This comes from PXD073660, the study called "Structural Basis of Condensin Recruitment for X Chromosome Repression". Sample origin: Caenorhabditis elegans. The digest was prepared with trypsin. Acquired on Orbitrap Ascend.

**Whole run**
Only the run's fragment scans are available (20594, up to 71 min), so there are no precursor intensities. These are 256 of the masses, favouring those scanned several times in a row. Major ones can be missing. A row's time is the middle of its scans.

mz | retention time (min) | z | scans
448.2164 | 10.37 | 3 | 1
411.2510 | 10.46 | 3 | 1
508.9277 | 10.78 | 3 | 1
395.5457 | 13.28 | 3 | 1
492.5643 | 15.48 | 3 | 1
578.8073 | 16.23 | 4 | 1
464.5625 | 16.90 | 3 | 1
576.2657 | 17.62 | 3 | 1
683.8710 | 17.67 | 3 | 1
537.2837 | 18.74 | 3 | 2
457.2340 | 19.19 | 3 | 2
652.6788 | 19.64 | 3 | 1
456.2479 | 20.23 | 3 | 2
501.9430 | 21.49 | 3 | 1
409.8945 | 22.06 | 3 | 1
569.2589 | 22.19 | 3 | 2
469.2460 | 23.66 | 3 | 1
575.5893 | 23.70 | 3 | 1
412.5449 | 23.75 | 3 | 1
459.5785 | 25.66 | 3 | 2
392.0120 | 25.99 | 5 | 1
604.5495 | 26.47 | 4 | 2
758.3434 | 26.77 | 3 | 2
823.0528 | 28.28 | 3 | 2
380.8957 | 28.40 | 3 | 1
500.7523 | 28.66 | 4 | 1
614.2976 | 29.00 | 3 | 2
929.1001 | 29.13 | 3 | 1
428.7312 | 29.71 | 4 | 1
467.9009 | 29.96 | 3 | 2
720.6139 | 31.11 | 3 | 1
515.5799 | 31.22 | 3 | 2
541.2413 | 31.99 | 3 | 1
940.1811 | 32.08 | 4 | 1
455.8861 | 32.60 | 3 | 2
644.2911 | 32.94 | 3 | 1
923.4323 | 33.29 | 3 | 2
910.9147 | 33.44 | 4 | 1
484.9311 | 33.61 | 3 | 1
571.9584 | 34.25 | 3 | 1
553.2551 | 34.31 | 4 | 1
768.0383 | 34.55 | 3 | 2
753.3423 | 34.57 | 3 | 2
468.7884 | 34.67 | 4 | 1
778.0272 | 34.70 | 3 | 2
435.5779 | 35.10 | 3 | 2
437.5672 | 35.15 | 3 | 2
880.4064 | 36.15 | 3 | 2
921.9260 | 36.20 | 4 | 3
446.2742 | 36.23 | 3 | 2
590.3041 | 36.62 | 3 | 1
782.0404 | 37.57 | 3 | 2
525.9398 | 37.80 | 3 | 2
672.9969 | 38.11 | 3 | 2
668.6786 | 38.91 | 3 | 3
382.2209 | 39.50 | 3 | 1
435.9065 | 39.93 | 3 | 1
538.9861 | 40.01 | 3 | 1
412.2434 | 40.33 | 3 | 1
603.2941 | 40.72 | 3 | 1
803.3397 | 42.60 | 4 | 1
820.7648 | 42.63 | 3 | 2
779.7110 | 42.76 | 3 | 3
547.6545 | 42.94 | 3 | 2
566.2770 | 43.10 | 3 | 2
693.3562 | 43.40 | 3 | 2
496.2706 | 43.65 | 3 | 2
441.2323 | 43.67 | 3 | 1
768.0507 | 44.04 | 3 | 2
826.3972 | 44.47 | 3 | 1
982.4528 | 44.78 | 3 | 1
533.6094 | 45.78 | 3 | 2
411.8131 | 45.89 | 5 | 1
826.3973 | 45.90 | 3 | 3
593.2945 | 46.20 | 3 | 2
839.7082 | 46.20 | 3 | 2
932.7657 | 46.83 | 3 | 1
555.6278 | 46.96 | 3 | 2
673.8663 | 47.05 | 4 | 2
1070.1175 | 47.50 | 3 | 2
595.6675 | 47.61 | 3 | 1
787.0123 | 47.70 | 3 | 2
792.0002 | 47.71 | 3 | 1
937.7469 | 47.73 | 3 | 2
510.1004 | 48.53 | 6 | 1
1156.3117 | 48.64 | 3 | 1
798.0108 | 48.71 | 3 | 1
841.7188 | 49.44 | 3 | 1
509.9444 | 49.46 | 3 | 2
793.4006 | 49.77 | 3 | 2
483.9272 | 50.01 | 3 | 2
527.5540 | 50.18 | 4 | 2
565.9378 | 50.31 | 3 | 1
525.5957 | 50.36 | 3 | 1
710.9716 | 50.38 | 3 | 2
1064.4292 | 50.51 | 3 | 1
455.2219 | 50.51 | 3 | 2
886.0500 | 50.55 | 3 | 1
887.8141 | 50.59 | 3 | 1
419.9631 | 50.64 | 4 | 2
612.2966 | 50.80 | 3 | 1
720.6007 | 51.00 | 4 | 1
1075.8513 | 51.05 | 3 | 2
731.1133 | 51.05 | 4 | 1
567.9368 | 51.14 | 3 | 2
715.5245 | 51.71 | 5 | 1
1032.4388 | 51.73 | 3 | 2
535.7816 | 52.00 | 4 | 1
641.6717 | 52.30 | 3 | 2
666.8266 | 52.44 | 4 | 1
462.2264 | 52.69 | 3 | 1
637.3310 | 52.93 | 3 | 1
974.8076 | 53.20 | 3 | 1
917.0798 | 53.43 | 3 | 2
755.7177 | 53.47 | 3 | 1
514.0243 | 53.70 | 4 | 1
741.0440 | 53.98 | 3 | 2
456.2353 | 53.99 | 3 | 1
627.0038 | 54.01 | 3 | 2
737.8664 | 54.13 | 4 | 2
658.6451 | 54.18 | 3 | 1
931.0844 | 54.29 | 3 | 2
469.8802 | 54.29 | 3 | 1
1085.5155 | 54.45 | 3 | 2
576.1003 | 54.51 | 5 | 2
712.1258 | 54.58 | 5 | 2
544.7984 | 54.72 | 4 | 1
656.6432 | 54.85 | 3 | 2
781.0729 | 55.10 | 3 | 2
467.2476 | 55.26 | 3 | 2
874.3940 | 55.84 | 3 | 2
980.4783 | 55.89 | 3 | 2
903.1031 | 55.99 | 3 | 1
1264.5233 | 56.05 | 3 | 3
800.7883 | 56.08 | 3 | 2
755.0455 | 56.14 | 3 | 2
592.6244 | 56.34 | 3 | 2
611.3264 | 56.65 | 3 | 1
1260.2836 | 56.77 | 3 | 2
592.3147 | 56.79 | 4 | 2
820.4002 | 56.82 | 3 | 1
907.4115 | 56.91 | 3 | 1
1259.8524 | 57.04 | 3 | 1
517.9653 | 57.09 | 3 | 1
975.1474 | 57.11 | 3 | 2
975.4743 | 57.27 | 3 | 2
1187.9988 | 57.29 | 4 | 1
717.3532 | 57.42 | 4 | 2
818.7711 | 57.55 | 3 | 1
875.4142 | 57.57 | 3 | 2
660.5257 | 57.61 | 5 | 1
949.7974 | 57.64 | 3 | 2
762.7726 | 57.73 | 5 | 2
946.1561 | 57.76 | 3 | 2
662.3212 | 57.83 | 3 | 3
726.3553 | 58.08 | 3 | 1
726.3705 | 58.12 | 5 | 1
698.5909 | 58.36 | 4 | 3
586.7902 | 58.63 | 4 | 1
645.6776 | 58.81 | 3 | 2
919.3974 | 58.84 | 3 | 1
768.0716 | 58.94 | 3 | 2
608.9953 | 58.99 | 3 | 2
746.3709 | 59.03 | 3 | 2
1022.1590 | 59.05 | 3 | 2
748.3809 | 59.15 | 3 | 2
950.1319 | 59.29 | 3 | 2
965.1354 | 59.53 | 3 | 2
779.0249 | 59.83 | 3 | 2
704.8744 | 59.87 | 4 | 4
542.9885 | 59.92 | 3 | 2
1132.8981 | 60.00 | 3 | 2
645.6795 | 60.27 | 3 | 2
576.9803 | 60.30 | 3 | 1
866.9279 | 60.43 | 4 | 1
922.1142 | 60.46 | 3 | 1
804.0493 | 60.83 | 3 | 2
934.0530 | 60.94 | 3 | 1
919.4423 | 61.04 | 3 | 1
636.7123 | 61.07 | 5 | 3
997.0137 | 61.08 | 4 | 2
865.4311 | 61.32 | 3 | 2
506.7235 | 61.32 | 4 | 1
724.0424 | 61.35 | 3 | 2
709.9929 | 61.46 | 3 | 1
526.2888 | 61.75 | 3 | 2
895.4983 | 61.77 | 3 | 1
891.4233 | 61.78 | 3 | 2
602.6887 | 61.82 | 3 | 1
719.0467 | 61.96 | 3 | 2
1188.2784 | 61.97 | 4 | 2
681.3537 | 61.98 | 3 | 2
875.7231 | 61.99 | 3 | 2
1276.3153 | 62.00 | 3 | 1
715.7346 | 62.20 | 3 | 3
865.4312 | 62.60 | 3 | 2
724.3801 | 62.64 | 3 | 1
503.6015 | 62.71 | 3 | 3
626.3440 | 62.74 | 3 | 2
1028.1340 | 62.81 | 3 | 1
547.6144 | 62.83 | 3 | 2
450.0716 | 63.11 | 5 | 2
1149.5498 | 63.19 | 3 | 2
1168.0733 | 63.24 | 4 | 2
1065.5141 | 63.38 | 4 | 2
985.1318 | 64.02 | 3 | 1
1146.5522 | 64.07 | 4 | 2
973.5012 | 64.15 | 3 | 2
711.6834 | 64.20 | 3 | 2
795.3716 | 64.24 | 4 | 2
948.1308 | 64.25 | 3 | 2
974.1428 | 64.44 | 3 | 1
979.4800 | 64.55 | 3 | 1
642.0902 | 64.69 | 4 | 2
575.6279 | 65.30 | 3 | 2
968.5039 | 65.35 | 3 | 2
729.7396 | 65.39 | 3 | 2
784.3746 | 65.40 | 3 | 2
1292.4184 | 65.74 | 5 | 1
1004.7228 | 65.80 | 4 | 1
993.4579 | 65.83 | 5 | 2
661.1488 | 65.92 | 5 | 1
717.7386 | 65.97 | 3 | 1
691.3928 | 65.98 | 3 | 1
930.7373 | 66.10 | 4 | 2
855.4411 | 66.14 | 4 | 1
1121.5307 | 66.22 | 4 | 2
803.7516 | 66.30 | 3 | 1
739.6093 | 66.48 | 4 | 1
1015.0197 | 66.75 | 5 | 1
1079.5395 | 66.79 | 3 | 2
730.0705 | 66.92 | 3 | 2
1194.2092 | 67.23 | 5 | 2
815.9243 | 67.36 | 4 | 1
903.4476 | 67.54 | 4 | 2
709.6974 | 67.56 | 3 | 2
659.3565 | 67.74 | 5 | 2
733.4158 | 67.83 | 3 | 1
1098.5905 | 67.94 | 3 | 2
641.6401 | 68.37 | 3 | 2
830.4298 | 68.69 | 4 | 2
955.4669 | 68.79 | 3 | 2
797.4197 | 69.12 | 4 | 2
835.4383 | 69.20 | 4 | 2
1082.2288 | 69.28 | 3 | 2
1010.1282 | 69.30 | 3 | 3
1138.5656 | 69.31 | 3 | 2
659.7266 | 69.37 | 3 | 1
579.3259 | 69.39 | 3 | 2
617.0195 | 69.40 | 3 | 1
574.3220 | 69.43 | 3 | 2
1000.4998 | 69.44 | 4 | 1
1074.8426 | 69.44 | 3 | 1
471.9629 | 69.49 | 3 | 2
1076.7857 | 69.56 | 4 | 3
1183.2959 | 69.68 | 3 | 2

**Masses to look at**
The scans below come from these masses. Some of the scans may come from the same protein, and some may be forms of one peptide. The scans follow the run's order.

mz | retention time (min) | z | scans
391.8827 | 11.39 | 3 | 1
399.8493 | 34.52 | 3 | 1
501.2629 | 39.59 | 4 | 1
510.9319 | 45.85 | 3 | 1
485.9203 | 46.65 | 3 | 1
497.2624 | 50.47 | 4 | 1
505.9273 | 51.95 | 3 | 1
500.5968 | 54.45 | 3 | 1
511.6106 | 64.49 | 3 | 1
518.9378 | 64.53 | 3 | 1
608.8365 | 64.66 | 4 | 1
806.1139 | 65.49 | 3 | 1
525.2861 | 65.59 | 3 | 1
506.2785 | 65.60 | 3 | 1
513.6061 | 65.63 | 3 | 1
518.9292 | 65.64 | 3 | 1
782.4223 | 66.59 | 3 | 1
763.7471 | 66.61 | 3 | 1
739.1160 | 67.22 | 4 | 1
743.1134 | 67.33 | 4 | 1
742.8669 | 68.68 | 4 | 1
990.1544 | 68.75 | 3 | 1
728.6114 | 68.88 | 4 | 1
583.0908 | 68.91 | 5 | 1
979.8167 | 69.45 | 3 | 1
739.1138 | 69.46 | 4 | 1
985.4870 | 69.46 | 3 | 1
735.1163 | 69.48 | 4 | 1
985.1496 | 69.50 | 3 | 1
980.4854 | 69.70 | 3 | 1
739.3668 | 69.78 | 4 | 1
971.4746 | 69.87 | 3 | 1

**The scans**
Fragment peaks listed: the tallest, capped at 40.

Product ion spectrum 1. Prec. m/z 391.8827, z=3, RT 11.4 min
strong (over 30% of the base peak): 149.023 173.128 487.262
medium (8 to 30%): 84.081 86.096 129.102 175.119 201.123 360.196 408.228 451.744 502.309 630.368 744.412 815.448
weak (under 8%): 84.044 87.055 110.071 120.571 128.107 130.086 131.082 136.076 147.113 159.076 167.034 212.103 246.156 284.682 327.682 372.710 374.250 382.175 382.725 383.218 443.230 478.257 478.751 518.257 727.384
Top candidate: SIASANQQAKR
P(correct): 99%
Source protein: Condensin complex subunit 1 (dpy-28, Q9U2M1)
Peak identities: a2 (173.128), y9²⁺ (487.262), y1 (175.119), y8²⁺ (451.744), imm. K-NH3 (84.081), y6 (744.412), imm. L/I (86.096), y7²⁺ (408.228), y5 (630.368), y4 (502.309), y7 (815.448), b2 (201.123), int(AS-CO) (131.082), y3 (374.250), y6-NH3 (727.384), int(AS) (159.076), y9-H2O²⁺ (478.257), y6²⁺ (372.710), y9-NH3²⁺ (478.751), y8-NH3²⁺ (443.230), imm. N (87.055), imm. Q-NH3 (84.044)

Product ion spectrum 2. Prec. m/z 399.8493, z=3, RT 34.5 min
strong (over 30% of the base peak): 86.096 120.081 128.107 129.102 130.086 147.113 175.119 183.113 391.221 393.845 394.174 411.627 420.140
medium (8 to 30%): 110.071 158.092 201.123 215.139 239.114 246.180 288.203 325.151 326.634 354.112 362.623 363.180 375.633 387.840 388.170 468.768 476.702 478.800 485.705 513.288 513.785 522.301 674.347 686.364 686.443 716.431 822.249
Top candidate: QVDLDDDIVK + a calcium ion in place of two protons (+37.947 Da) (site open)
P(correct): 40%
Source protein: Condensin complex subunit 1 (dpy-28, Q9U2M1), if the peptide is right
Peak identities: imm. L/I (86.096), precursor-NH3³⁺ (394.174), y1-H2O (129.102), y1-NH3 (130.086), y1 (147.113), precursor-H2O³⁺ (393.845), y8²⁺ (485.705), y8-H2O²⁺ (476.702), y2 (246.180), b7-NH3 (822.249), b3-H2O (325.151)

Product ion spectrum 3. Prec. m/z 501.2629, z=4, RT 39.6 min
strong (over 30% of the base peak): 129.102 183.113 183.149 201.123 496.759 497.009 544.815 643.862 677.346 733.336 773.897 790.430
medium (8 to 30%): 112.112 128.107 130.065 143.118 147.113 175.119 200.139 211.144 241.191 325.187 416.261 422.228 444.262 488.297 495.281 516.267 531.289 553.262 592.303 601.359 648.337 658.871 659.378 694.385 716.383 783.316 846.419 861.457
Top candidate: QVDLDDDIVKW(+15.99)KDIQR
P(correct): 90%
Source protein: Condensin complex subunit 1 (dpy-28, Q9U2M1)
Peak identities: precursor-NH3⁴⁺ (497.009), y8²⁺ (544.815), y12²⁺ (773.897), precursor-H2O⁴⁺ (496.759), b7-H2O (783.316), y12³⁺ (516.267), y4 (531.289), y6 (861.457), y14³⁺ (592.303), y5 (659.378), y11²⁺ (716.383), y10²⁺ (658.871), y6-H2O²⁺ (422.228), y7²⁺ (495.281), y3 (416.261), a2 (200.139), y9²⁺ (601.359), y1 (175.119), b5-H2O (553.262)

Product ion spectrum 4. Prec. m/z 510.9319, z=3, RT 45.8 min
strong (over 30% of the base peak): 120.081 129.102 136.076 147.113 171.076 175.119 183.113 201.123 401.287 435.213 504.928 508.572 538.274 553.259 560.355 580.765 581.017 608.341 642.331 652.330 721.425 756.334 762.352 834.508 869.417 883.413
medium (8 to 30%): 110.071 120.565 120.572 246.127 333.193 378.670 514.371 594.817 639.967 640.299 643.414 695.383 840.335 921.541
Top candidate: QVDLDD(+57.02)DIVKWK
P(correct): 30%
Close rivals: QVDLDDD(+57.02)IVKWK 30%; QVDLD(+57.02)DDIVKWK 10%
These differ only in where the modification sits.
Source protein: Condensin complex subunit 1 (dpy-28, Q9U2M1), if the peptide is right
Peak identities, taking the likeliest candidate: precursor-H2O³⁺ (504.928), y10²⁺ (652.330), y8²⁺ (538.274), b5-H2O (553.259), y1-H2O (129.102), y1 (147.113), y4 (560.355), b7-H2O (840.335), y9²⁺ (594.817), y2 (333.193)

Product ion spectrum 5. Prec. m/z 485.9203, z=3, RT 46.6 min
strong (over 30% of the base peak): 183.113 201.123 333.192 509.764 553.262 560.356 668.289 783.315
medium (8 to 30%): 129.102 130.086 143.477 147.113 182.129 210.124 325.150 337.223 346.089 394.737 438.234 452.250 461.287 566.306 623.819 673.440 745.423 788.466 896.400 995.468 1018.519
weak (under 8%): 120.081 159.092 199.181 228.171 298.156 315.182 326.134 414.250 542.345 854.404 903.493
Top candidate: QVD(-18.01)LDDDIVKWK
P(correct): 50%
Source protein: Condensin complex subunit 1 (dpy-28, Q9U2M1), if the peptide is right
Peak identities: b7 (783.315), y4 (560.356), y2 (333.192), b6 (668.289), y8²⁺ (509.764), b5 (553.262), y1-H2O (129.102), y3 (461.287), b3 (325.150), b8 (896.400), b4 (438.234), y7²⁺ (452.250), y6²⁺ (394.737), y5 (673.440), y1 (147.113), y9²⁺ (566.306), y5²⁺ (337.223), b2-H2O (210.124), y1-NH3 (130.086), y8 (1018.519), y6 (788.466), int(DDD) (346.089), b9 (995.468), int(VK) (228.171), y2-H2O (315.182), y7 (903.493), y4-H2O (542.345), int(VKW) (414.250), int(D(-18.01)LD) (326.134), imm. W (159.092)

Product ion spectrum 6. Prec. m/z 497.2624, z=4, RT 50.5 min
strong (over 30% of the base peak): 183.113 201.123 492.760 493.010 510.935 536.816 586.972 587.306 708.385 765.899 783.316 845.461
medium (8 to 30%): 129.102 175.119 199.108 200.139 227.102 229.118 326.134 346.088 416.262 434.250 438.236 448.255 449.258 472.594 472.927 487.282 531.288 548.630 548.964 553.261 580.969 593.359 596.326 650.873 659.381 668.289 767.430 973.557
Compared with scan 3, this peptide measures about 16.00 Da lighter. The peaks in common include scan 3's y1, y3, y4 and y5. Moved by the same mass, divided by the ion's charge: that scan's y6 to 845.461, y7²⁺ to 487.282, y8²⁺ to 536.816, y9²⁺ to 593.359, y10²⁺ to 650.873.
Top candidate: QVDLDDDIVKWKDIQR
P(correct): 99%
Source protein: Condensin complex subunit 1 (dpy-28, Q9U2M1)
Peak identities: precursor-H2O⁴⁺ (492.760), precursor-NH3⁴⁺ (493.010), int(DL-CO) (201.123), y12²⁺ (765.899), y8²⁺ (536.816), y12³⁺ (510.935), y14³⁺ isotope (587.306), y6 (845.461), y11²⁺ (708.385), y14³⁺ (586.972), b7-H2O (783.316), y4 (531.288), y7²⁺ (487.282), y13³⁺ isotope (548.964), y10²⁺ (650.873), y13³⁺ (548.630), b5-H2O (553.261), y9²⁺ (593.359), a2 (200.139), y3 (416.262), y5 (659.381), b6-H2O (668.289), y7 (973.557), b4-H2O (438.236), y11³⁺ isotope (472.927), int(DDD) (346.088), b3-NH3 (326.134), y1 (175.119), y10³⁺ (434.250), int(DL) (229.118), y11³⁺ (472.594)

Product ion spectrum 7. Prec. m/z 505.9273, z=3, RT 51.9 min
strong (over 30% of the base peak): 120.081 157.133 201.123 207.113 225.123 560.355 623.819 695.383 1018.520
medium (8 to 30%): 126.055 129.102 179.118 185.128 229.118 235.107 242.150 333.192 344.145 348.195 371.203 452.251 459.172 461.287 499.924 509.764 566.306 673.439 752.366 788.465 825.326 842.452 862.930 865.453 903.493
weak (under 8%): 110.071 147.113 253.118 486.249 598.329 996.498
Top candidate: (+42.01)-QVDLDDDIVKWK
P(correct): 80%
Source protein: Condensin complex subunit 1 (dpy-28, Q9U2M1), if the peptide is right
Peak identities: y10²⁺ (623.819), int(DL-CO) (201.123), y4 (560.355), y8 (1018.520), precursor-H2O³⁺ (499.924), y2 (333.192), y8²⁺ (509.764), y9²⁺ (566.306), y3 (461.287), y1-H2O (129.102), int(DL) (229.118), a2 (242.150), y7 (903.493), y6 (788.465), b7-H2O (825.326), y7²⁺ (452.251), y5 (673.439), int(DLD) (344.145), int(DLDD) (459.172), b2-NH3 (253.118), y1 (147.113)

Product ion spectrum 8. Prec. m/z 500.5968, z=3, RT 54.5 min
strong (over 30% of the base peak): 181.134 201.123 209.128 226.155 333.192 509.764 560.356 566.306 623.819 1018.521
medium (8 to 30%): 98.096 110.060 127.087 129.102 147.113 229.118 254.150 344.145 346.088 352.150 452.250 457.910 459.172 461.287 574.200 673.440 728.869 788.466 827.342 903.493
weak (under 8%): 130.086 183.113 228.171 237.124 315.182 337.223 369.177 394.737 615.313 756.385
Top candidate: (+26.02)-QVDLDDDIVKWK
P(correct): 85%
Source protein: Condensin complex subunit 1 (dpy-28, Q9U2M1)
Peak identities: y10²⁺ (623.819), int(DL-CO) (201.123), y4 (560.356), y8²⁺ (509.764), y8 (1018.521), y2 (333.192), a2 (226.155), y9²⁺ (566.306), y3 (461.287), y7 (903.493), y1-H2O (129.102), b7 (827.342), b2 (254.150), y5 (673.440), int(DL) (229.118), int(DLDD) (459.172), y7²⁺ (452.250), y6 (788.466), a1 (127.087), y1 (147.113), int(DLD) (344.145), b3-NH3 (352.150), int(DDD) (346.088), y6²⁺ (394.737), b3 (369.177), y1-NH3 (130.086), y5²⁺ (337.223), b2-NH3 (237.124), int(VK) (228.171), y2-H2O (315.182)

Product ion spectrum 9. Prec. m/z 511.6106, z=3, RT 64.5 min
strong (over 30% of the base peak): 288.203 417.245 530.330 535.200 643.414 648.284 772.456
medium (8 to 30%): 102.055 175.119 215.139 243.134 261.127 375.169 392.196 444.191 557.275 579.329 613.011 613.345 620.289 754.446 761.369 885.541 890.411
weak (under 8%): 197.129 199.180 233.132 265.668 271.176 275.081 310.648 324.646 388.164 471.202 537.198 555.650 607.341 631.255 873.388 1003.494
Top candidate: M(+15.99)INC(+57.02)LLELLELR
P(correct): 99%
Source protein: Condensin complex subunit 1 (dpy-28, Q9U2M1)
Peak identities: y6 (772.456), y4 (530.330), y5 (643.414), y3 (417.245), b4 (535.200), b5 (648.284), y2 (288.203), b7 (890.411), y7 (885.541), y1 (175.119), y6-H2O (754.446), b6 (761.369), int(LE) (243.134), b3 (375.169), b2 (261.127), imm. E (102.055), int(LE-CO) (215.139), a5 (620.289), a2 (233.132), y4²⁺ (265.668), b8 (1003.494), int(INC(+57.02)) (388.164), b7-NH3 (873.388), b4-CH4SO (471.202), int(NC(+57.02)) (275.081), y2-NH3 (271.176), b5-NH3 (631.255), b2-CH4SO (197.129)

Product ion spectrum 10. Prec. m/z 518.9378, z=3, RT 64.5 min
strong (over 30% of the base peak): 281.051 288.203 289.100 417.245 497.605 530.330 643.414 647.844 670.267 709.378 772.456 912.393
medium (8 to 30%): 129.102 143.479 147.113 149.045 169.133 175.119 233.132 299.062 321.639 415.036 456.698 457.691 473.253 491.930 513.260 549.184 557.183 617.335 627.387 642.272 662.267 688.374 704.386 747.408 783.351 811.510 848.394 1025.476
Top candidate: unassigned

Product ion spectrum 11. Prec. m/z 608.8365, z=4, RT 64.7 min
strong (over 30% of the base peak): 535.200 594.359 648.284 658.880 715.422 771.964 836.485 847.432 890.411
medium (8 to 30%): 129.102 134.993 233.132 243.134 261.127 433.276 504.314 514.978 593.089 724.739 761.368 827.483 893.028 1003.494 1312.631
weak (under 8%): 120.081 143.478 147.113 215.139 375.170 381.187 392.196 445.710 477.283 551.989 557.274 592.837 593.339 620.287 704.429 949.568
Relative to scan 9, the neutral mass is about 899.51 Da heavier. Recurring here: that scan's b2, b3, b4, b5, b6, b7 and b8. Shifted by that mass, divided by the ion's charge: that scan's y4²⁺ to 715.422 (y13²⁺ here).
Top candidate: M(+15.99)INC(+57.02)LLELLELRVDTVAGTKK
P(correct): 99%
Source protein: Condensin complex subunit 1 (dpy-28, Q9U2M1)
Peak identities: y13²⁺ (715.422), y15²⁺ (836.485), y12²⁺ (658.880), y14²⁺ (771.964), b5 (648.284), b4 (535.200), b7 (890.411), y11²⁺ (594.359), y16²⁺ (893.028), y5 (504.314), y1-H2O (129.102), a2 (233.132), y15-H2O²⁺ (827.483), b6 (761.368), precursor-CH4SO⁴⁺ isotope (593.089), b8 (1003.494), y4 (433.276), int(LE) (243.134), b2 (261.127), y14³⁺ (514.978), y19³⁺ (724.739), precursor-CH4SO⁴⁺ 2nd isotope (593.339), b3 (375.170), y17²⁺ (949.568), y13³⁺ (477.283), precursor-CH4SO⁴⁺ (592.837), a5 (620.287), int(LE-CO) (215.139), y7 (704.429), y1 (147.113)

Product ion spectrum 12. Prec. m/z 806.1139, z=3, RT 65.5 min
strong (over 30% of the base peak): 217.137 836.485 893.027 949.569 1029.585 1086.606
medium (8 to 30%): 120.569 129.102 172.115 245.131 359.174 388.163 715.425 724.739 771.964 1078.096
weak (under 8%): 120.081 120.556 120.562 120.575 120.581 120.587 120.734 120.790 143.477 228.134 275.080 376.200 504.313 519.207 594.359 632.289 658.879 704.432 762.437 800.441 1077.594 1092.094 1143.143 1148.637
Against scan 11, this peptide measures about 16.00 Da lighter. The peaks in common include scan 11's y11²⁺, y12²⁺, y13²⁺, y14²⁺, y15²⁺, y16²⁺, y17²⁺ and y19³⁺. Moved by the same mass: that scan's b2 to 245.131, b3 to 359.174, b4 to 519.207, b5 to 632.289.
Top candidate: MINC(+57.02)LLELLELRVDTVAGTKK
P(correct): 99%
Source protein: Condensin complex subunit 1 (dpy-28, Q9U2M1)
Peak identities: y19²⁺ (1086.606), a2 (217.137), y16²⁺ (893.027), y17²⁺ (949.569), y15²⁺ (836.485), y18²⁺ (1029.585), y14²⁺ (771.964), y19-NH3²⁺ (1078.096), b2 (245.131), y19³⁺ (724.739), y13²⁺ (715.425), b3 (359.174), y1-H2O (129.102), int(INC(+57.02)) (388.163), y20²⁺ (1143.143), y12²⁺ (658.879), int(NC(+57.02)) (275.080), precursor-NH3³⁺ (800.441), y7 (704.432), b4 (519.207), y11²⁺ (594.359), b5 (632.289), y5 (504.313), y19-H2O²⁺ (1077.594), int(IN) (228.134), y20³⁺ (762.437)

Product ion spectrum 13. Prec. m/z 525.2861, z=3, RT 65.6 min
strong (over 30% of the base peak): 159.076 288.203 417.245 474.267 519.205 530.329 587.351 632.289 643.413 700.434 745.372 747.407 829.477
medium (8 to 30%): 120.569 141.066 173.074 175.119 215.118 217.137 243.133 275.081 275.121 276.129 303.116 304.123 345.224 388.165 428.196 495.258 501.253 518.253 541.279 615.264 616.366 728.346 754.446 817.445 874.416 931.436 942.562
Top candidate: MINC(+57.02)LLELLE(+57.02)LR
P(correct): 45%
Close rivals: MINC(+57.02)LLE(+57.02)LLELR 30%
These differ only in where the modification sits.
Source protein: Condensin complex subunit 1 (dpy-28, Q9U2M1), if the peptide is right
Peak identities, taking the likeliest candidate: y6 (829.477), y4 (587.351), y3 (474.267), y2 (288.203), y5 (700.434), b5 (632.289), b4 (519.205), b6 (745.372), b7 (874.416), a2 (217.137), int(INC(+57.02)) (388.165), y7 (942.562), y1 (175.119), int(NC(+57.02)) (275.081), b6-NH3 (728.346), b5-NH3 (615.264), int(LE) (243.133)

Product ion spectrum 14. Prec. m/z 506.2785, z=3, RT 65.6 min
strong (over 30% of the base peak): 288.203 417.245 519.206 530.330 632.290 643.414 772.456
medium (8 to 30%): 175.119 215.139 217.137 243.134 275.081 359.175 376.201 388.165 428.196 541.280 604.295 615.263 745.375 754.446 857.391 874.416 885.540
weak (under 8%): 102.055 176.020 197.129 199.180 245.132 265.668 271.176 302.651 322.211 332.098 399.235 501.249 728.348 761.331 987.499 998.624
Against scan 9, this peptide measures about 16.00 Da lighter. Recurring here: that scan's y1, y2, y3, y4, y4²⁺, y5, y6 and y7. Shifted by that mass: that scan's b2 to 245.132, b3 to 359.175, b4 to 519.206, b5 to 632.290, b6 to 745.375.
Top candidate: MINC(+57.02)LLELLELR
P(correct): 99%
Source protein: Condensin complex subunit 1 (dpy-28, Q9U2M1)
Peak identities: y4 (530.330), y6 (772.456), y5 (643.414), y3 (417.245), y2 (288.203), b4 (519.206), b5 (632.290), b7 (874.416), y7 (885.540), a2 (217.137), y6-H2O (754.446), y1 (175.119), int(INC(+57.02)) (388.165), int(LE) (243.134), b6 (745.375), int(NC(+57.02)) (275.081), a5 (604.295), int(LE-CO) (215.139), b3 (359.175), b5-NH3 (615.263), b7-NH3 (857.391), imm. E (102.055), y4²⁺ (265.668), int(INC(+57.02)L) (501.249), b8 (987.499), b2 (245.132), y5²⁺ (322.211), y3-H2O (399.235), b6-NH3 (728.348), y8 (998.624), y2-NH3 (271.176)

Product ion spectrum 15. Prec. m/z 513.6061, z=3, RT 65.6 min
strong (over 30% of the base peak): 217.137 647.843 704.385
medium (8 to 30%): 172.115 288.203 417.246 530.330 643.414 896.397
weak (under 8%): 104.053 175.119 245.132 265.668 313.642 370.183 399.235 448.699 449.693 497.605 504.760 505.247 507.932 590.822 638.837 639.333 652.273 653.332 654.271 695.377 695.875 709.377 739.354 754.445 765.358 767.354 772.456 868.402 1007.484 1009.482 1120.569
Top candidate: none found

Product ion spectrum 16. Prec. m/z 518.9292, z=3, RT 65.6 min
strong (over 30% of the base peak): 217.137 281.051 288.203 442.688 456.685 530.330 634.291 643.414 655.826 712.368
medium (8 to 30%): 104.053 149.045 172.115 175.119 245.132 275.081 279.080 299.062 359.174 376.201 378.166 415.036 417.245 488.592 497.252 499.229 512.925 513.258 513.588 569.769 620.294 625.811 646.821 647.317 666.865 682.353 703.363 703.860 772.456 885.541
Top candidate: none found

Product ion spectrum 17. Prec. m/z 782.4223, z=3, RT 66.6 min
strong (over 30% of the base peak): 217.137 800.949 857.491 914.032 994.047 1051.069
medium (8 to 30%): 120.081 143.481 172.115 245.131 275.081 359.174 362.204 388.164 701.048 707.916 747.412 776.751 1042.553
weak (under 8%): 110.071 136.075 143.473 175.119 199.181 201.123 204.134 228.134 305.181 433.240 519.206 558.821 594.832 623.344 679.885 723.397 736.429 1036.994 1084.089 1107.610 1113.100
Top candidate: unidentified

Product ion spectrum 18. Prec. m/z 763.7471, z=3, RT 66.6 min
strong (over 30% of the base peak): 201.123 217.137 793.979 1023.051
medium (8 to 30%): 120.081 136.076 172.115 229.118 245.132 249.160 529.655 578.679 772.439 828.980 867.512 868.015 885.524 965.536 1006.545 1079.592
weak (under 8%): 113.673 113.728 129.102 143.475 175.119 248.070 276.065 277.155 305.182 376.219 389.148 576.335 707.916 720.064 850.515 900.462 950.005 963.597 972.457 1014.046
Against scan 12, the neutral mass is about 127.10 Da lighter. The peaks in common include that scan's b2. Moved by the same mass, divided by the ion's charge: scan 12's y19²⁺ to 1023.051 (y18²⁺ here), y20²⁺ to 1079.592 (y19²⁺ here), y20³⁺ to 720.064 (y19³⁺ here).
Top candidate: MIN(+0.98)C(+57.02)LLELLELRVDTVAGTK
P(correct): 99%
Source protein: Condensin complex subunit 1 (dpy-28, Q9U2M1)
Peak identities: y18²⁺ (1023.051), a2 (217.137), int(TV) (201.123), y16²⁺ (885.524), y15²⁺ (828.980), y14²⁺ (772.439), b2 (245.132), y17²⁺ (965.536), int(IN(+0.98)) (229.118), y19²⁺ (1079.592), y19³⁺ (720.064), int(N(+0.98)C(+57.02)) (276.065), int(IN(+0.98)C(+57.02)) (389.148), y3 (305.182), y4 (376.219), y18-H2O²⁺ (1014.046), y6 (576.335), y13²⁺ (707.916), y1-H2O (129.102), int(N(+0.98)C(+57.02)-CO) (248.070)

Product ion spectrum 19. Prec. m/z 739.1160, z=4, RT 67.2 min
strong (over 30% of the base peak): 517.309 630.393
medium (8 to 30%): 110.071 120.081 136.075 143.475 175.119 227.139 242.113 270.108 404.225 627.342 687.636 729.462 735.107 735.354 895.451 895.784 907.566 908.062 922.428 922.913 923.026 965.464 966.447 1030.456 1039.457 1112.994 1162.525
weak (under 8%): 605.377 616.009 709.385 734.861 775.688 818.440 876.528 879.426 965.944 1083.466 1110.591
Top candidate: (+26.02)-NESGEDHSVDVELVHAVSM(+15.99)FVILTQR
P(correct): 35%
Source protein: Condensin complex subunit 1 (dpy-28, Q9U2M1), if the peptide is right
Peak identities: y5 (630.393), y4 (517.309), imm. F (120.081), y24³⁺ isotope (895.784), b20²⁺ (1112.994), y3 (404.225), b19²⁺ (1039.457), y24³⁺ (895.451), b2 (270.108), y6 (729.462), b17²⁺ (922.428), a2 (242.113), b21²⁺ (1162.525), precursor-NH3⁴⁺ isotope (735.107), b19-H2O²⁺ (1030.456), precursor-NH3⁴⁺ 2nd isotope (735.354), imm. H (110.071), y1 (175.119), b18²⁺ isotope (966.447), y9 (1110.591), y7 (876.528), precursor-NH3⁴⁺ (734.861), y12²⁺ (709.385), b18²⁺ (965.944)

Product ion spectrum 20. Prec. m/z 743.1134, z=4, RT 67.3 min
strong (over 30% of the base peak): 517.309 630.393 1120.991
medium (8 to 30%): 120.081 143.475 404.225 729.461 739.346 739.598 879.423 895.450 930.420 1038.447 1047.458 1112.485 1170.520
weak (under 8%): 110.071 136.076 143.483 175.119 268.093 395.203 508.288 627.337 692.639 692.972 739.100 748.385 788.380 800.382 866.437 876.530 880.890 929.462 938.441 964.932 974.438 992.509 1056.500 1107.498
Top candidate: (+42.01)-NESGEDHSVDVELVHAVSM(+15.99)FVILTQR
P(correct): 30%
Source protein: Condensin complex subunit 1 (dpy-28, Q9U2M1), if the peptide is right
Peak identities: y5 (630.393), y4 (517.309), b20²⁺ (1120.991), b19²⁺ (1047.458), imm. F (120.081), y3 (404.225), y24³⁺ (895.450), b17²⁺ (930.420), b19-H2O²⁺ (1038.447), b21²⁺ (1170.520), y6 (729.461), b20-NH3²⁺ (1112.485), b18-H2O²⁺ (964.932), y7 (876.530), y1 (175.119), imm. H (110.071), b2-H2O (268.093), y23³⁺ (866.437), b16²⁺ (880.890), int(HAVS) (395.203)

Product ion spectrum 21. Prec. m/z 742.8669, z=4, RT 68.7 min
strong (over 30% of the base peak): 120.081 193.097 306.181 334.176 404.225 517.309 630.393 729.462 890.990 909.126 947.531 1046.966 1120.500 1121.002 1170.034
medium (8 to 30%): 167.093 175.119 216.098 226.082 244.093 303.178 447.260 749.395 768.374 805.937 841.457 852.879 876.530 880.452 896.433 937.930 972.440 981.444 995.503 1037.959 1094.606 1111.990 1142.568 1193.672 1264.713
Top candidate: not identified

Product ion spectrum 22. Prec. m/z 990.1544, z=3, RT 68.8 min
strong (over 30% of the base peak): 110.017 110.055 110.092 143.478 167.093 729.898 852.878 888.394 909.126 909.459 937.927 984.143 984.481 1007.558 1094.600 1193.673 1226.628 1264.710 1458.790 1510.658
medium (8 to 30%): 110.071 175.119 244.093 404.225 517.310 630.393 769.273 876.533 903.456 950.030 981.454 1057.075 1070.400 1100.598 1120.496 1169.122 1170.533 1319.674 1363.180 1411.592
Top candidate: NESGEDHSVDVELVH(+57.02)AVSMFVILTQR
P(correct): 90%
Source protein: Condensin complex subunit 1 (dpy-28, Q9U2M1)
Peak identities: y11 (1264.710), precursor-NH3³⁺ (984.481), y9 (1094.600), y10 (1193.673), y24³⁺ isotope (909.459), b15²⁺ (852.878), y12²⁺ (729.898), b16²⁺ (888.394), b17²⁺ (937.927), y12 (1458.790), y24³⁺ (909.126), y8 (1007.558), precursor-H2O³⁺ (984.143), b14 (1510.658), y21²⁺ (1226.628), y20²⁺ (1169.122), y7 (876.533), y19²⁺ (1100.598), y16²⁺ (950.030), y1 (175.119), b10 (1070.400), imm. H (110.071), y24²⁺ (1363.180), b7 (769.273), y5 (630.393), y4 (517.310), y3 (404.225), b2 (244.093), y23²⁺ (1319.674), b13 (1411.592), y18²⁺ (1057.075), b20²⁺ (1120.496), b18²⁺ (981.454)

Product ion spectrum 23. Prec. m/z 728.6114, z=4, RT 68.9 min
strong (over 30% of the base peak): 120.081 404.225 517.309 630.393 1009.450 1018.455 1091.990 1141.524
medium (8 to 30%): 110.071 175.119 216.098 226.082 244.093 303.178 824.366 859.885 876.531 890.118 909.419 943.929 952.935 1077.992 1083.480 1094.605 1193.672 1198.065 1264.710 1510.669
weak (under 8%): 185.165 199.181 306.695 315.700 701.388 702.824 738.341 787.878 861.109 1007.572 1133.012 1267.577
Against scan 22, the neutral mass is about 57.02 Da lighter. Shared peaks include that scan's y3, y4, y5, y7, y8, y9, y10 and y11. Shifted by that mass, divided by the ion's charge: scan 22's b15²⁺ to 824.366, b16²⁺ to 859.885, b17²⁺ to 909.419, b18²⁺ to 952.935, b20²⁺ to 1091.990.
Top candidate: NESGEDHSVDVELVHAVSMFVILTQR
P(correct): 99%
Source protein: Condensin complex subunit 1 (dpy-28, Q9U2M1)
Peak identities: y5 (630.393), y4 (517.309), y3 (404.225), b20²⁺ (1091.990), b21²⁺ (1141.524), imm. F (120.081), b19-H2O²⁺ (1009.450), b19²⁺ (1018.455), y24³⁺ (890.118), b18²⁺ (952.935), b18-H2O²⁺ (943.929), b17²⁺ (909.419), a2 (216.098), b2 (244.093), b16²⁺ (859.885), y9 (1094.605), y7 (876.531), b2-H2O (226.082), imm. H (110.071), y2 (303.178), b20-NH3²⁺ (1083.480), y10 (1193.672), y11 (1264.710), y1 (175.119), b22²⁺ (1198.065), b15²⁺ (824.366), b14 (1510.669), y5²⁺ (315.700), b21-NH3²⁺ (1133.012), y5-H2O²⁺ (306.695), y23³⁺ (861.109), y8 (1007.572), y12²⁺ (701.388)

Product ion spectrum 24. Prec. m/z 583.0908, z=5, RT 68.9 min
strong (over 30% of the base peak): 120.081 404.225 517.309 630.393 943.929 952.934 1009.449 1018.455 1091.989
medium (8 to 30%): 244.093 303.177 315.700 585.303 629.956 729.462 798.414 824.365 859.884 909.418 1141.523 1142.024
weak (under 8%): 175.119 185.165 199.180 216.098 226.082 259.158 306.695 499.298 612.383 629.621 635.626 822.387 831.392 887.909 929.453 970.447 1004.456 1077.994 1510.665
The same neutral mass as scan 23, in a different charge state and at about the same time. Recurring here: scan 23's b20²⁺, b21²⁺, y1, y2, y3, y4, y5 and y5²⁺.
Top candidate: NESGEDHSVDVELVHAVSMFVILTQR
P(correct): 99%
Source protein: Condensin complex subunit 1 (dpy-28, Q9U2M1)
Peak identities: y4 (517.309), imm. F (120.081), y5 (630.393), y3 (404.225), b20²⁺ (1091.989), b19-H2O²⁺ (1009.449), b18-H2O²⁺ (943.929), b18²⁺ (952.934), b19²⁺ (1018.455), b17²⁺ (909.418), b21²⁺ isotope (1142.024), b16²⁺ (859.884), y6 (729.462), b21²⁺ (1141.523), y5²⁺ (315.700), y2 (303.177), b15²⁺ (824.365), b2 (244.093), y5-H2O (612.383), y4-H2O (499.298), y1 (175.119), b18³⁺ (635.626), a2 (216.098), b14 (1510.665), y4²⁺ (259.158), b2-H2O (226.082), y5-H2O²⁺ (306.695)

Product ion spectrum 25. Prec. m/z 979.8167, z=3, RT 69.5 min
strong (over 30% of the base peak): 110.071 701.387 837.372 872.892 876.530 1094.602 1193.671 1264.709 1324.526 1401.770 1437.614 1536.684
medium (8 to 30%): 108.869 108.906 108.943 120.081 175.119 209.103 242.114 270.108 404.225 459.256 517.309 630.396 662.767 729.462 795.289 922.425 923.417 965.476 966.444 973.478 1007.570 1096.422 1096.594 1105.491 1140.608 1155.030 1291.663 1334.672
Top candidate: (+26.02)-NESGEDHSVDVELVHAVSMFVILTQR
P(correct): 30%
Source protein: Condensin complex subunit 1 (dpy-28, Q9U2M1), if the peptide is right
Peak identities: y10 (1193.671), y9 (1094.602), y11 (1264.709), b14 (1536.684), y12 (1401.770), b16²⁺ (872.892), b15²⁺ (837.372), imm. H (110.071), y12²⁺ (701.387), y7 (876.530), b13 (1437.614), b12 (1324.526), b12²⁺ (662.767), b17²⁺ (922.425), y8 (1007.570), b10 (1096.422), b2 (270.108), y6 (729.462), a2 (242.114), y1 (175.119), y4 (517.309), y3 (404.225), imm. F (120.081), y5 (630.396), y24²⁺ (1334.672), int(HA) (209.103), b7 (795.289), y20²⁺ (1140.608)

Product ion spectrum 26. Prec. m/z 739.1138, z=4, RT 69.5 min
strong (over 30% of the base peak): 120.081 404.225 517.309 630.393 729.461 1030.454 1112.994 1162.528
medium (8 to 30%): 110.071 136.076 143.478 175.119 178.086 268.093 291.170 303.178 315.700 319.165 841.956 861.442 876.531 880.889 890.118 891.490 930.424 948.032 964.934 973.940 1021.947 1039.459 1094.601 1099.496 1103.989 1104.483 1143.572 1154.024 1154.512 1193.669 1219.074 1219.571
Top candidate: (+42.01)-NESGEDHSVDVELVHAVSMFVILTQR
P(correct): 30%
Source protein: Condensin complex subunit 1 (dpy-28, Q9U2M1), if the peptide is right
Peak identities: y5 (630.393), y4 (517.309), y3 (404.225), b20²⁺ (1112.994), b21²⁺ (1162.528), imm. F (120.081), b19-H2O²⁺ (1030.454), y6 (729.461), y24³⁺ (890.118), b18-H2O²⁺ (964.934), b19²⁺ (1039.459), b18²⁺ (973.940), b17²⁺ (930.424), b20-NH3²⁺ (1104.483), y9 (1094.601), b22²⁺ isotope (1219.571), y7 (876.531), b16²⁺ (880.889), y1 (175.119), b21-NH3²⁺ (1154.024), y2 (303.178), y5²⁺ (315.700), y10 (1193.669), b20-H2O²⁺ (1103.989), b2-H2O (268.093), b22²⁺ (1219.074), imm. H (110.071)

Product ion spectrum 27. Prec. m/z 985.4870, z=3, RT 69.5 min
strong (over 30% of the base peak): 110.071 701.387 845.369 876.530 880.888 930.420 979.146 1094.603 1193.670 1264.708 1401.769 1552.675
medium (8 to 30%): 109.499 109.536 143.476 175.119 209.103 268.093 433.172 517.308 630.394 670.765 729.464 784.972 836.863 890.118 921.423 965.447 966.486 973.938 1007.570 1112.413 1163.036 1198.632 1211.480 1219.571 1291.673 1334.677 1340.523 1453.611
Top candidate: (+43.01)-NESGEDHSVDVELVHAVSMFVILTQR
P(correct): 35%
Source protein: Condensin complex subunit 1 (dpy-28, Q9U2M1), if the peptide is right
Peak identities: y9 (1094.603), y11 (1264.708), y10 (1193.670), imm. H (110.071), y12 (1401.769), y12²⁺ (701.387), y7 (876.530), y5 (630.394), y8 (1007.570), y6 (729.464), b21²⁺ (1163.036), b22²⁺ (1219.571), y1 (175.119), int(HA) (209.103), y24²⁺ (1334.677), b15-H2O²⁺ (836.863), y4 (517.308), y24³⁺ (890.118)

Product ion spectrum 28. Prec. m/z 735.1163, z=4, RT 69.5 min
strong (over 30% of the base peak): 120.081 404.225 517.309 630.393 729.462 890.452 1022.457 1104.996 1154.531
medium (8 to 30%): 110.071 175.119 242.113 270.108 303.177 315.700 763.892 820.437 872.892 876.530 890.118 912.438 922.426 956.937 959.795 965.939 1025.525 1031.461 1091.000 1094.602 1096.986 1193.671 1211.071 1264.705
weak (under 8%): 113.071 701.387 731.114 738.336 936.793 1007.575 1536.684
Against scan 24, this peptide measures about 26.02 Da heavier. Recurring here: scan 24's y1, y2, y3, y4, y5, y5²⁺ and y6. Moved by the same mass, divided by the ion's charge: that scan's b2 to 270.108, b14 to 1536.684, b16²⁺ to 872.892, b17²⁺ to 922.426, b18²⁺ to 965.939.
Top candidate: (+26.02)-NESGEDHSVDVELVHAVSMFVILTQR
P(correct): 80%
Source protein: Condensin complex subunit 1 (dpy-28, Q9U2M1), if the peptide is right
Peak identities: y5 (630.393), y4 (517.309), y3 (404.225), b20²⁺ (1104.996), imm. F (120.081), b21²⁺ (1154.531), y24³⁺ isotope (890.452), y6 (729.462), b19-H2O²⁺ (1022.457), y9 (1094.602), b19²⁺ (1031.461), b18²⁺ (965.939), b18-H2O²⁺ (956.937), b17²⁺ (922.426), y24³⁺ (890.118), b2 (270.108), y7 (876.530), y10 (1193.671), a2 (242.113), imm. H (110.071), b16²⁺ (872.892), y11 (1264.705), y5²⁺ (315.700), b22²⁺ (1211.071), y2 (303.177), y1 (175.119), b14 (1536.684), y12²⁺ (701.387), y8 (1007.575), a1 (113.071)

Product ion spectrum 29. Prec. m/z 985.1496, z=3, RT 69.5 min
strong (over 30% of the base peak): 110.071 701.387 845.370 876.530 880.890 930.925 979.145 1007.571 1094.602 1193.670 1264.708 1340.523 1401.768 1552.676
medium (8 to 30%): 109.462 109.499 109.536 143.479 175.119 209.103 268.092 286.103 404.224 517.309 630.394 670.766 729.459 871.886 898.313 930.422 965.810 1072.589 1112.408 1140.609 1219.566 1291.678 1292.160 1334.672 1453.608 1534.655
Top candidate: (+42.01)-NESGEDHSVDVELVHAVSMFVILTQR
P(correct): 30%
Source protein: Condensin complex subunit 1 (dpy-28, Q9U2M1), if the peptide is right
Peak identities: y9 (1094.602), y10 (1193.670), y11 (1264.708), precursor-H2O³⁺ (979.145), imm. H (110.071), y12²⁺ (701.387), b14 (1552.676), y12 (1401.768), b16²⁺ (880.890), y7 (876.530), b15²⁺ (845.370), b17²⁺ isotope (930.925), b12 (1340.523), y8 (1007.571), b13 (1453.608), b10 (1112.408), b17²⁺ (930.422), y5 (630.394), y4 (517.309), int(HA) (209.103), y6 (729.459), b2-H2O (268.092), y1 (175.119), y20²⁺ (1140.609), b16-H2O²⁺ (871.886), y3 (404.224), y24²⁺ (1334.672), b14-H2O (1534.655), b12²⁺ (670.766), b8 (898.313), b2 (286.103)

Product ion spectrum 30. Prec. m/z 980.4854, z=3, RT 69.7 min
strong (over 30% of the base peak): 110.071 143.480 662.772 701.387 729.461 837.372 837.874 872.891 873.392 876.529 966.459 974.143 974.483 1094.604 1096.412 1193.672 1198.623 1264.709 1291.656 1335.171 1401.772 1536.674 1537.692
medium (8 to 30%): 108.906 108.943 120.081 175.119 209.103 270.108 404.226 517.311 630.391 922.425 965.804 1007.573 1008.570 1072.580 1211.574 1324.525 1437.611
Top candidate: (+28.03)-NESGEDHSVDVELVHAVSMFVILTQR
P(correct): 40%
Source protein: Condensin complex subunit 1 (dpy-28, Q9U2M1), if the peptide is right
Peak identities: y10 (1193.672), y9 (1094.604), y11 (1264.709), precursor-H2O³⁺ (974.483), imm. H (110.071), y12 (1401.772), y12²⁺ (701.387), y7 (876.529), y6 (729.461), y8 isotope (1008.570), y8 (1007.573), y3 (404.226), imm. F (120.081), int(HA) (209.103), y5 (630.391), y4 (517.311), y1 (175.119)

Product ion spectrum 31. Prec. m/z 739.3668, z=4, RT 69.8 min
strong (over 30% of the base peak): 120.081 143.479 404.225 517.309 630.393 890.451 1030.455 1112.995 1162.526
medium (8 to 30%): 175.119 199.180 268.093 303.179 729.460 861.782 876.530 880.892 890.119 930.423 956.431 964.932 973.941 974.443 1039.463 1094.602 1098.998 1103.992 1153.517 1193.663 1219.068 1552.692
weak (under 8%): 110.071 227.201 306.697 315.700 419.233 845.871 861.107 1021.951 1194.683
Relative to scan 22, this peptide measures about 14.00 Da lighter. Recurring here: that scan's y1, y3, y4, y5, y7, y9 and y10. Shifted by that mass, divided by the ion's charge: that scan's b15²⁺ to 845.871, b18²⁺ to 974.443.
Top candidate: (+43.01)-NESGEDHSVDVELVHAVSMFVILTQR
P(correct): 85%
Source protein: Condensin complex subunit 1 (dpy-28, Q9U2M1)
Peak identities: y4 (517.309), y5 (630.393), y3 (404.225), y24³⁺ isotope (890.451), imm. F (120.081), y24³⁺ (890.119), y6 (729.460), b18²⁺ (974.443), y2 (303.179), y9 (1094.602), y7 (876.530), y1 (175.119), y10 (1193.663), imm. H (110.071), y23³⁺ (861.107), b15²⁺ (845.871), y5²⁺ (315.700), y5-H2O²⁺ (306.697)

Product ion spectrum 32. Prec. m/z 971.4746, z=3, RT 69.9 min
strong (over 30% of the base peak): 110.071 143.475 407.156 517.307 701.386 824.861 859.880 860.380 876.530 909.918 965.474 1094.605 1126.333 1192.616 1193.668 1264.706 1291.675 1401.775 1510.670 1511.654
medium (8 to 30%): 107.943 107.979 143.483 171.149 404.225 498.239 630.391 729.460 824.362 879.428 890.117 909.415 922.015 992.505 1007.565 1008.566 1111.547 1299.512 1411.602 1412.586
Compared with scan 24, the neutral mass is about 0.98 Da heavier. Shared peaks include that scan's y3, y4, y5 and y6. Moved by the same mass, divided by the ion's charge: scan 24's b14 to 1511.654, b15²⁺ to 824.861, b16²⁺ to 860.380, b17²⁺ to 909.918.
Top candidate: N(+0.98)ESGEDHSVDVELVHAVSMFVILTQR
P(correct): 60%
Source protein: Condensin complex subunit 1 (dpy-28, Q9U2M1), if the peptide is right
Peak identities: y10 (1193.668), y9 (1094.605), y11 (1264.706), b16²⁺ (860.380), y12²⁺ (701.386), imm. H (110.071), b14 (1511.654), y12 (1401.775), y7 (876.530), y4 (517.307), precursor-H2O³⁺ (965.474), b15²⁺ (824.861), b17²⁺ (909.918), y5 (630.391), y6 (729.460), y3 (404.225), b12 (1299.512), y8 isotope (1008.566), y24³⁺ (890.117), b13 (1412.586), y8 (1007.565)

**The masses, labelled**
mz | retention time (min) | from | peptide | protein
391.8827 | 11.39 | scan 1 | SIASANQQAKR | dpy-28
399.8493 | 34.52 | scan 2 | QVDLDDDIVK and a calcium ion in place of two protons (+37.947 Da), position not fixed by the fragments (only a guess) | dpy-28, if the peptide is right
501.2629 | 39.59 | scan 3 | QVDLDDDIVKW(+15.99)KDIQR | dpy-28
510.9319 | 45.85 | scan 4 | QVDLDD(+57.02)DIVKWK (only a guess) | dpy-28, if the peptide is right
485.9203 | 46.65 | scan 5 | QVD(-18.01)LDDDIVKWK (uncertain) | dpy-28, if the peptide is right
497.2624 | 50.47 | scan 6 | QVDLDDDIVKWKDIQR | dpy-28
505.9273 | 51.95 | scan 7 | (+42.01)-QVDLDDDIVKWK (uncertain) | dpy-28, if the peptide is right
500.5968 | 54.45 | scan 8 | (+26.02)-QVDLDDDIVKWK | dpy-28
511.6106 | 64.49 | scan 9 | M(+15.99)INC(+57.02)LLELLELR | dpy-28
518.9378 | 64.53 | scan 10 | unassigned | -
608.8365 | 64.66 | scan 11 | M(+15.99)INC(+57.02)LLELLELRVDTVAGTKK | dpy-28
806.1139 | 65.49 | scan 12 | MINC(+57.02)LLELLELRVDTVAGTKK | dpy-28
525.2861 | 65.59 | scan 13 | MINC(+57.02)LLELLE(+57.02)LR (only a guess) | dpy-28, if the peptide is right
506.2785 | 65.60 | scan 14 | MINC(+57.02)LLELLELR | dpy-28
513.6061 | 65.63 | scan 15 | unassigned | -
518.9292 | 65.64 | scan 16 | unassigned | -
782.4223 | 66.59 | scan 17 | unassigned | -
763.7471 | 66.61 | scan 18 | MIN(+0.98)C(+57.02)LLELLELRVDTVAGTK | dpy-28
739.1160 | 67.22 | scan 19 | (+26.02)-NESGEDHSVDVELVHAVSM(+15.99)FVILTQR (only a guess) | dpy-28, if the peptide is right
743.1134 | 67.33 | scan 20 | (+42.01)-NESGEDHSVDVELVHAVSM(+15.99)FVILTQR (only a guess) | dpy-28, if the peptide is right
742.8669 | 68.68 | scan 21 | unassigned | -
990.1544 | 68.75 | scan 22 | NESGEDHSVDVELVH(+57.02)AVSMFVILTQR | dpy-28
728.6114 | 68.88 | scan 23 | NESGEDHSVDVELVHAVSMFVILTQR | dpy-28
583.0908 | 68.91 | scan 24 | NESGEDHSVDVELVHAVSMFVILTQR | dpy-28
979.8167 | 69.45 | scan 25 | (+26.02)-NESGEDHSVDVELVHAVSMFVILTQR (only a guess) | dpy-28, if the peptide is right
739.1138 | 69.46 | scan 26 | (+42.01)-NESGEDHSVDVELVHAVSMFVILTQR (only a guess) | dpy-28, if the peptide is right
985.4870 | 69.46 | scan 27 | (+43.01)-NESGEDHSVDVELVHAVSMFVILTQR (only a guess) | dpy-28, if the peptide is right
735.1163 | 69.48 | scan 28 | (+26.02)-NESGEDHSVDVELVHAVSMFVILTQR (uncertain) | dpy-28, if the peptide is right
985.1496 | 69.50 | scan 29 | (+42.01)-NESGEDHSVDVELVHAVSMFVILTQR (only a guess) | dpy-28, if the peptide is right
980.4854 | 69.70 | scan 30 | (+28.03)-NESGEDHSVDVELVHAVSMFVILTQR (only a guess) | dpy-28, if the peptide is right
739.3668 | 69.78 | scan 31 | (+43.01)-NESGEDHSVDVELVHAVSMFVILTQR | dpy-28
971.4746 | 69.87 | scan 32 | N(+0.98)ESGEDHSVDVELVHAVSMFVILTQR (uncertain) | dpy-28, if the peptide is right

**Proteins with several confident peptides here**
- Scans 1, 3, 6, 8, 9, 11, 12, 14, 18, 22, 23, 24 and 31: 7 peptides of Condensin complex subunit 1 (dpy-28, Q9U2M1). These scans cover residues 135-160, 172-182, 190-205 and 208-228 of its 1499 residues. Scans 2, 4, 5, 7, 13, 19, 20, 25, 26, 27, 28, 29, 30 and 32 may belong here too.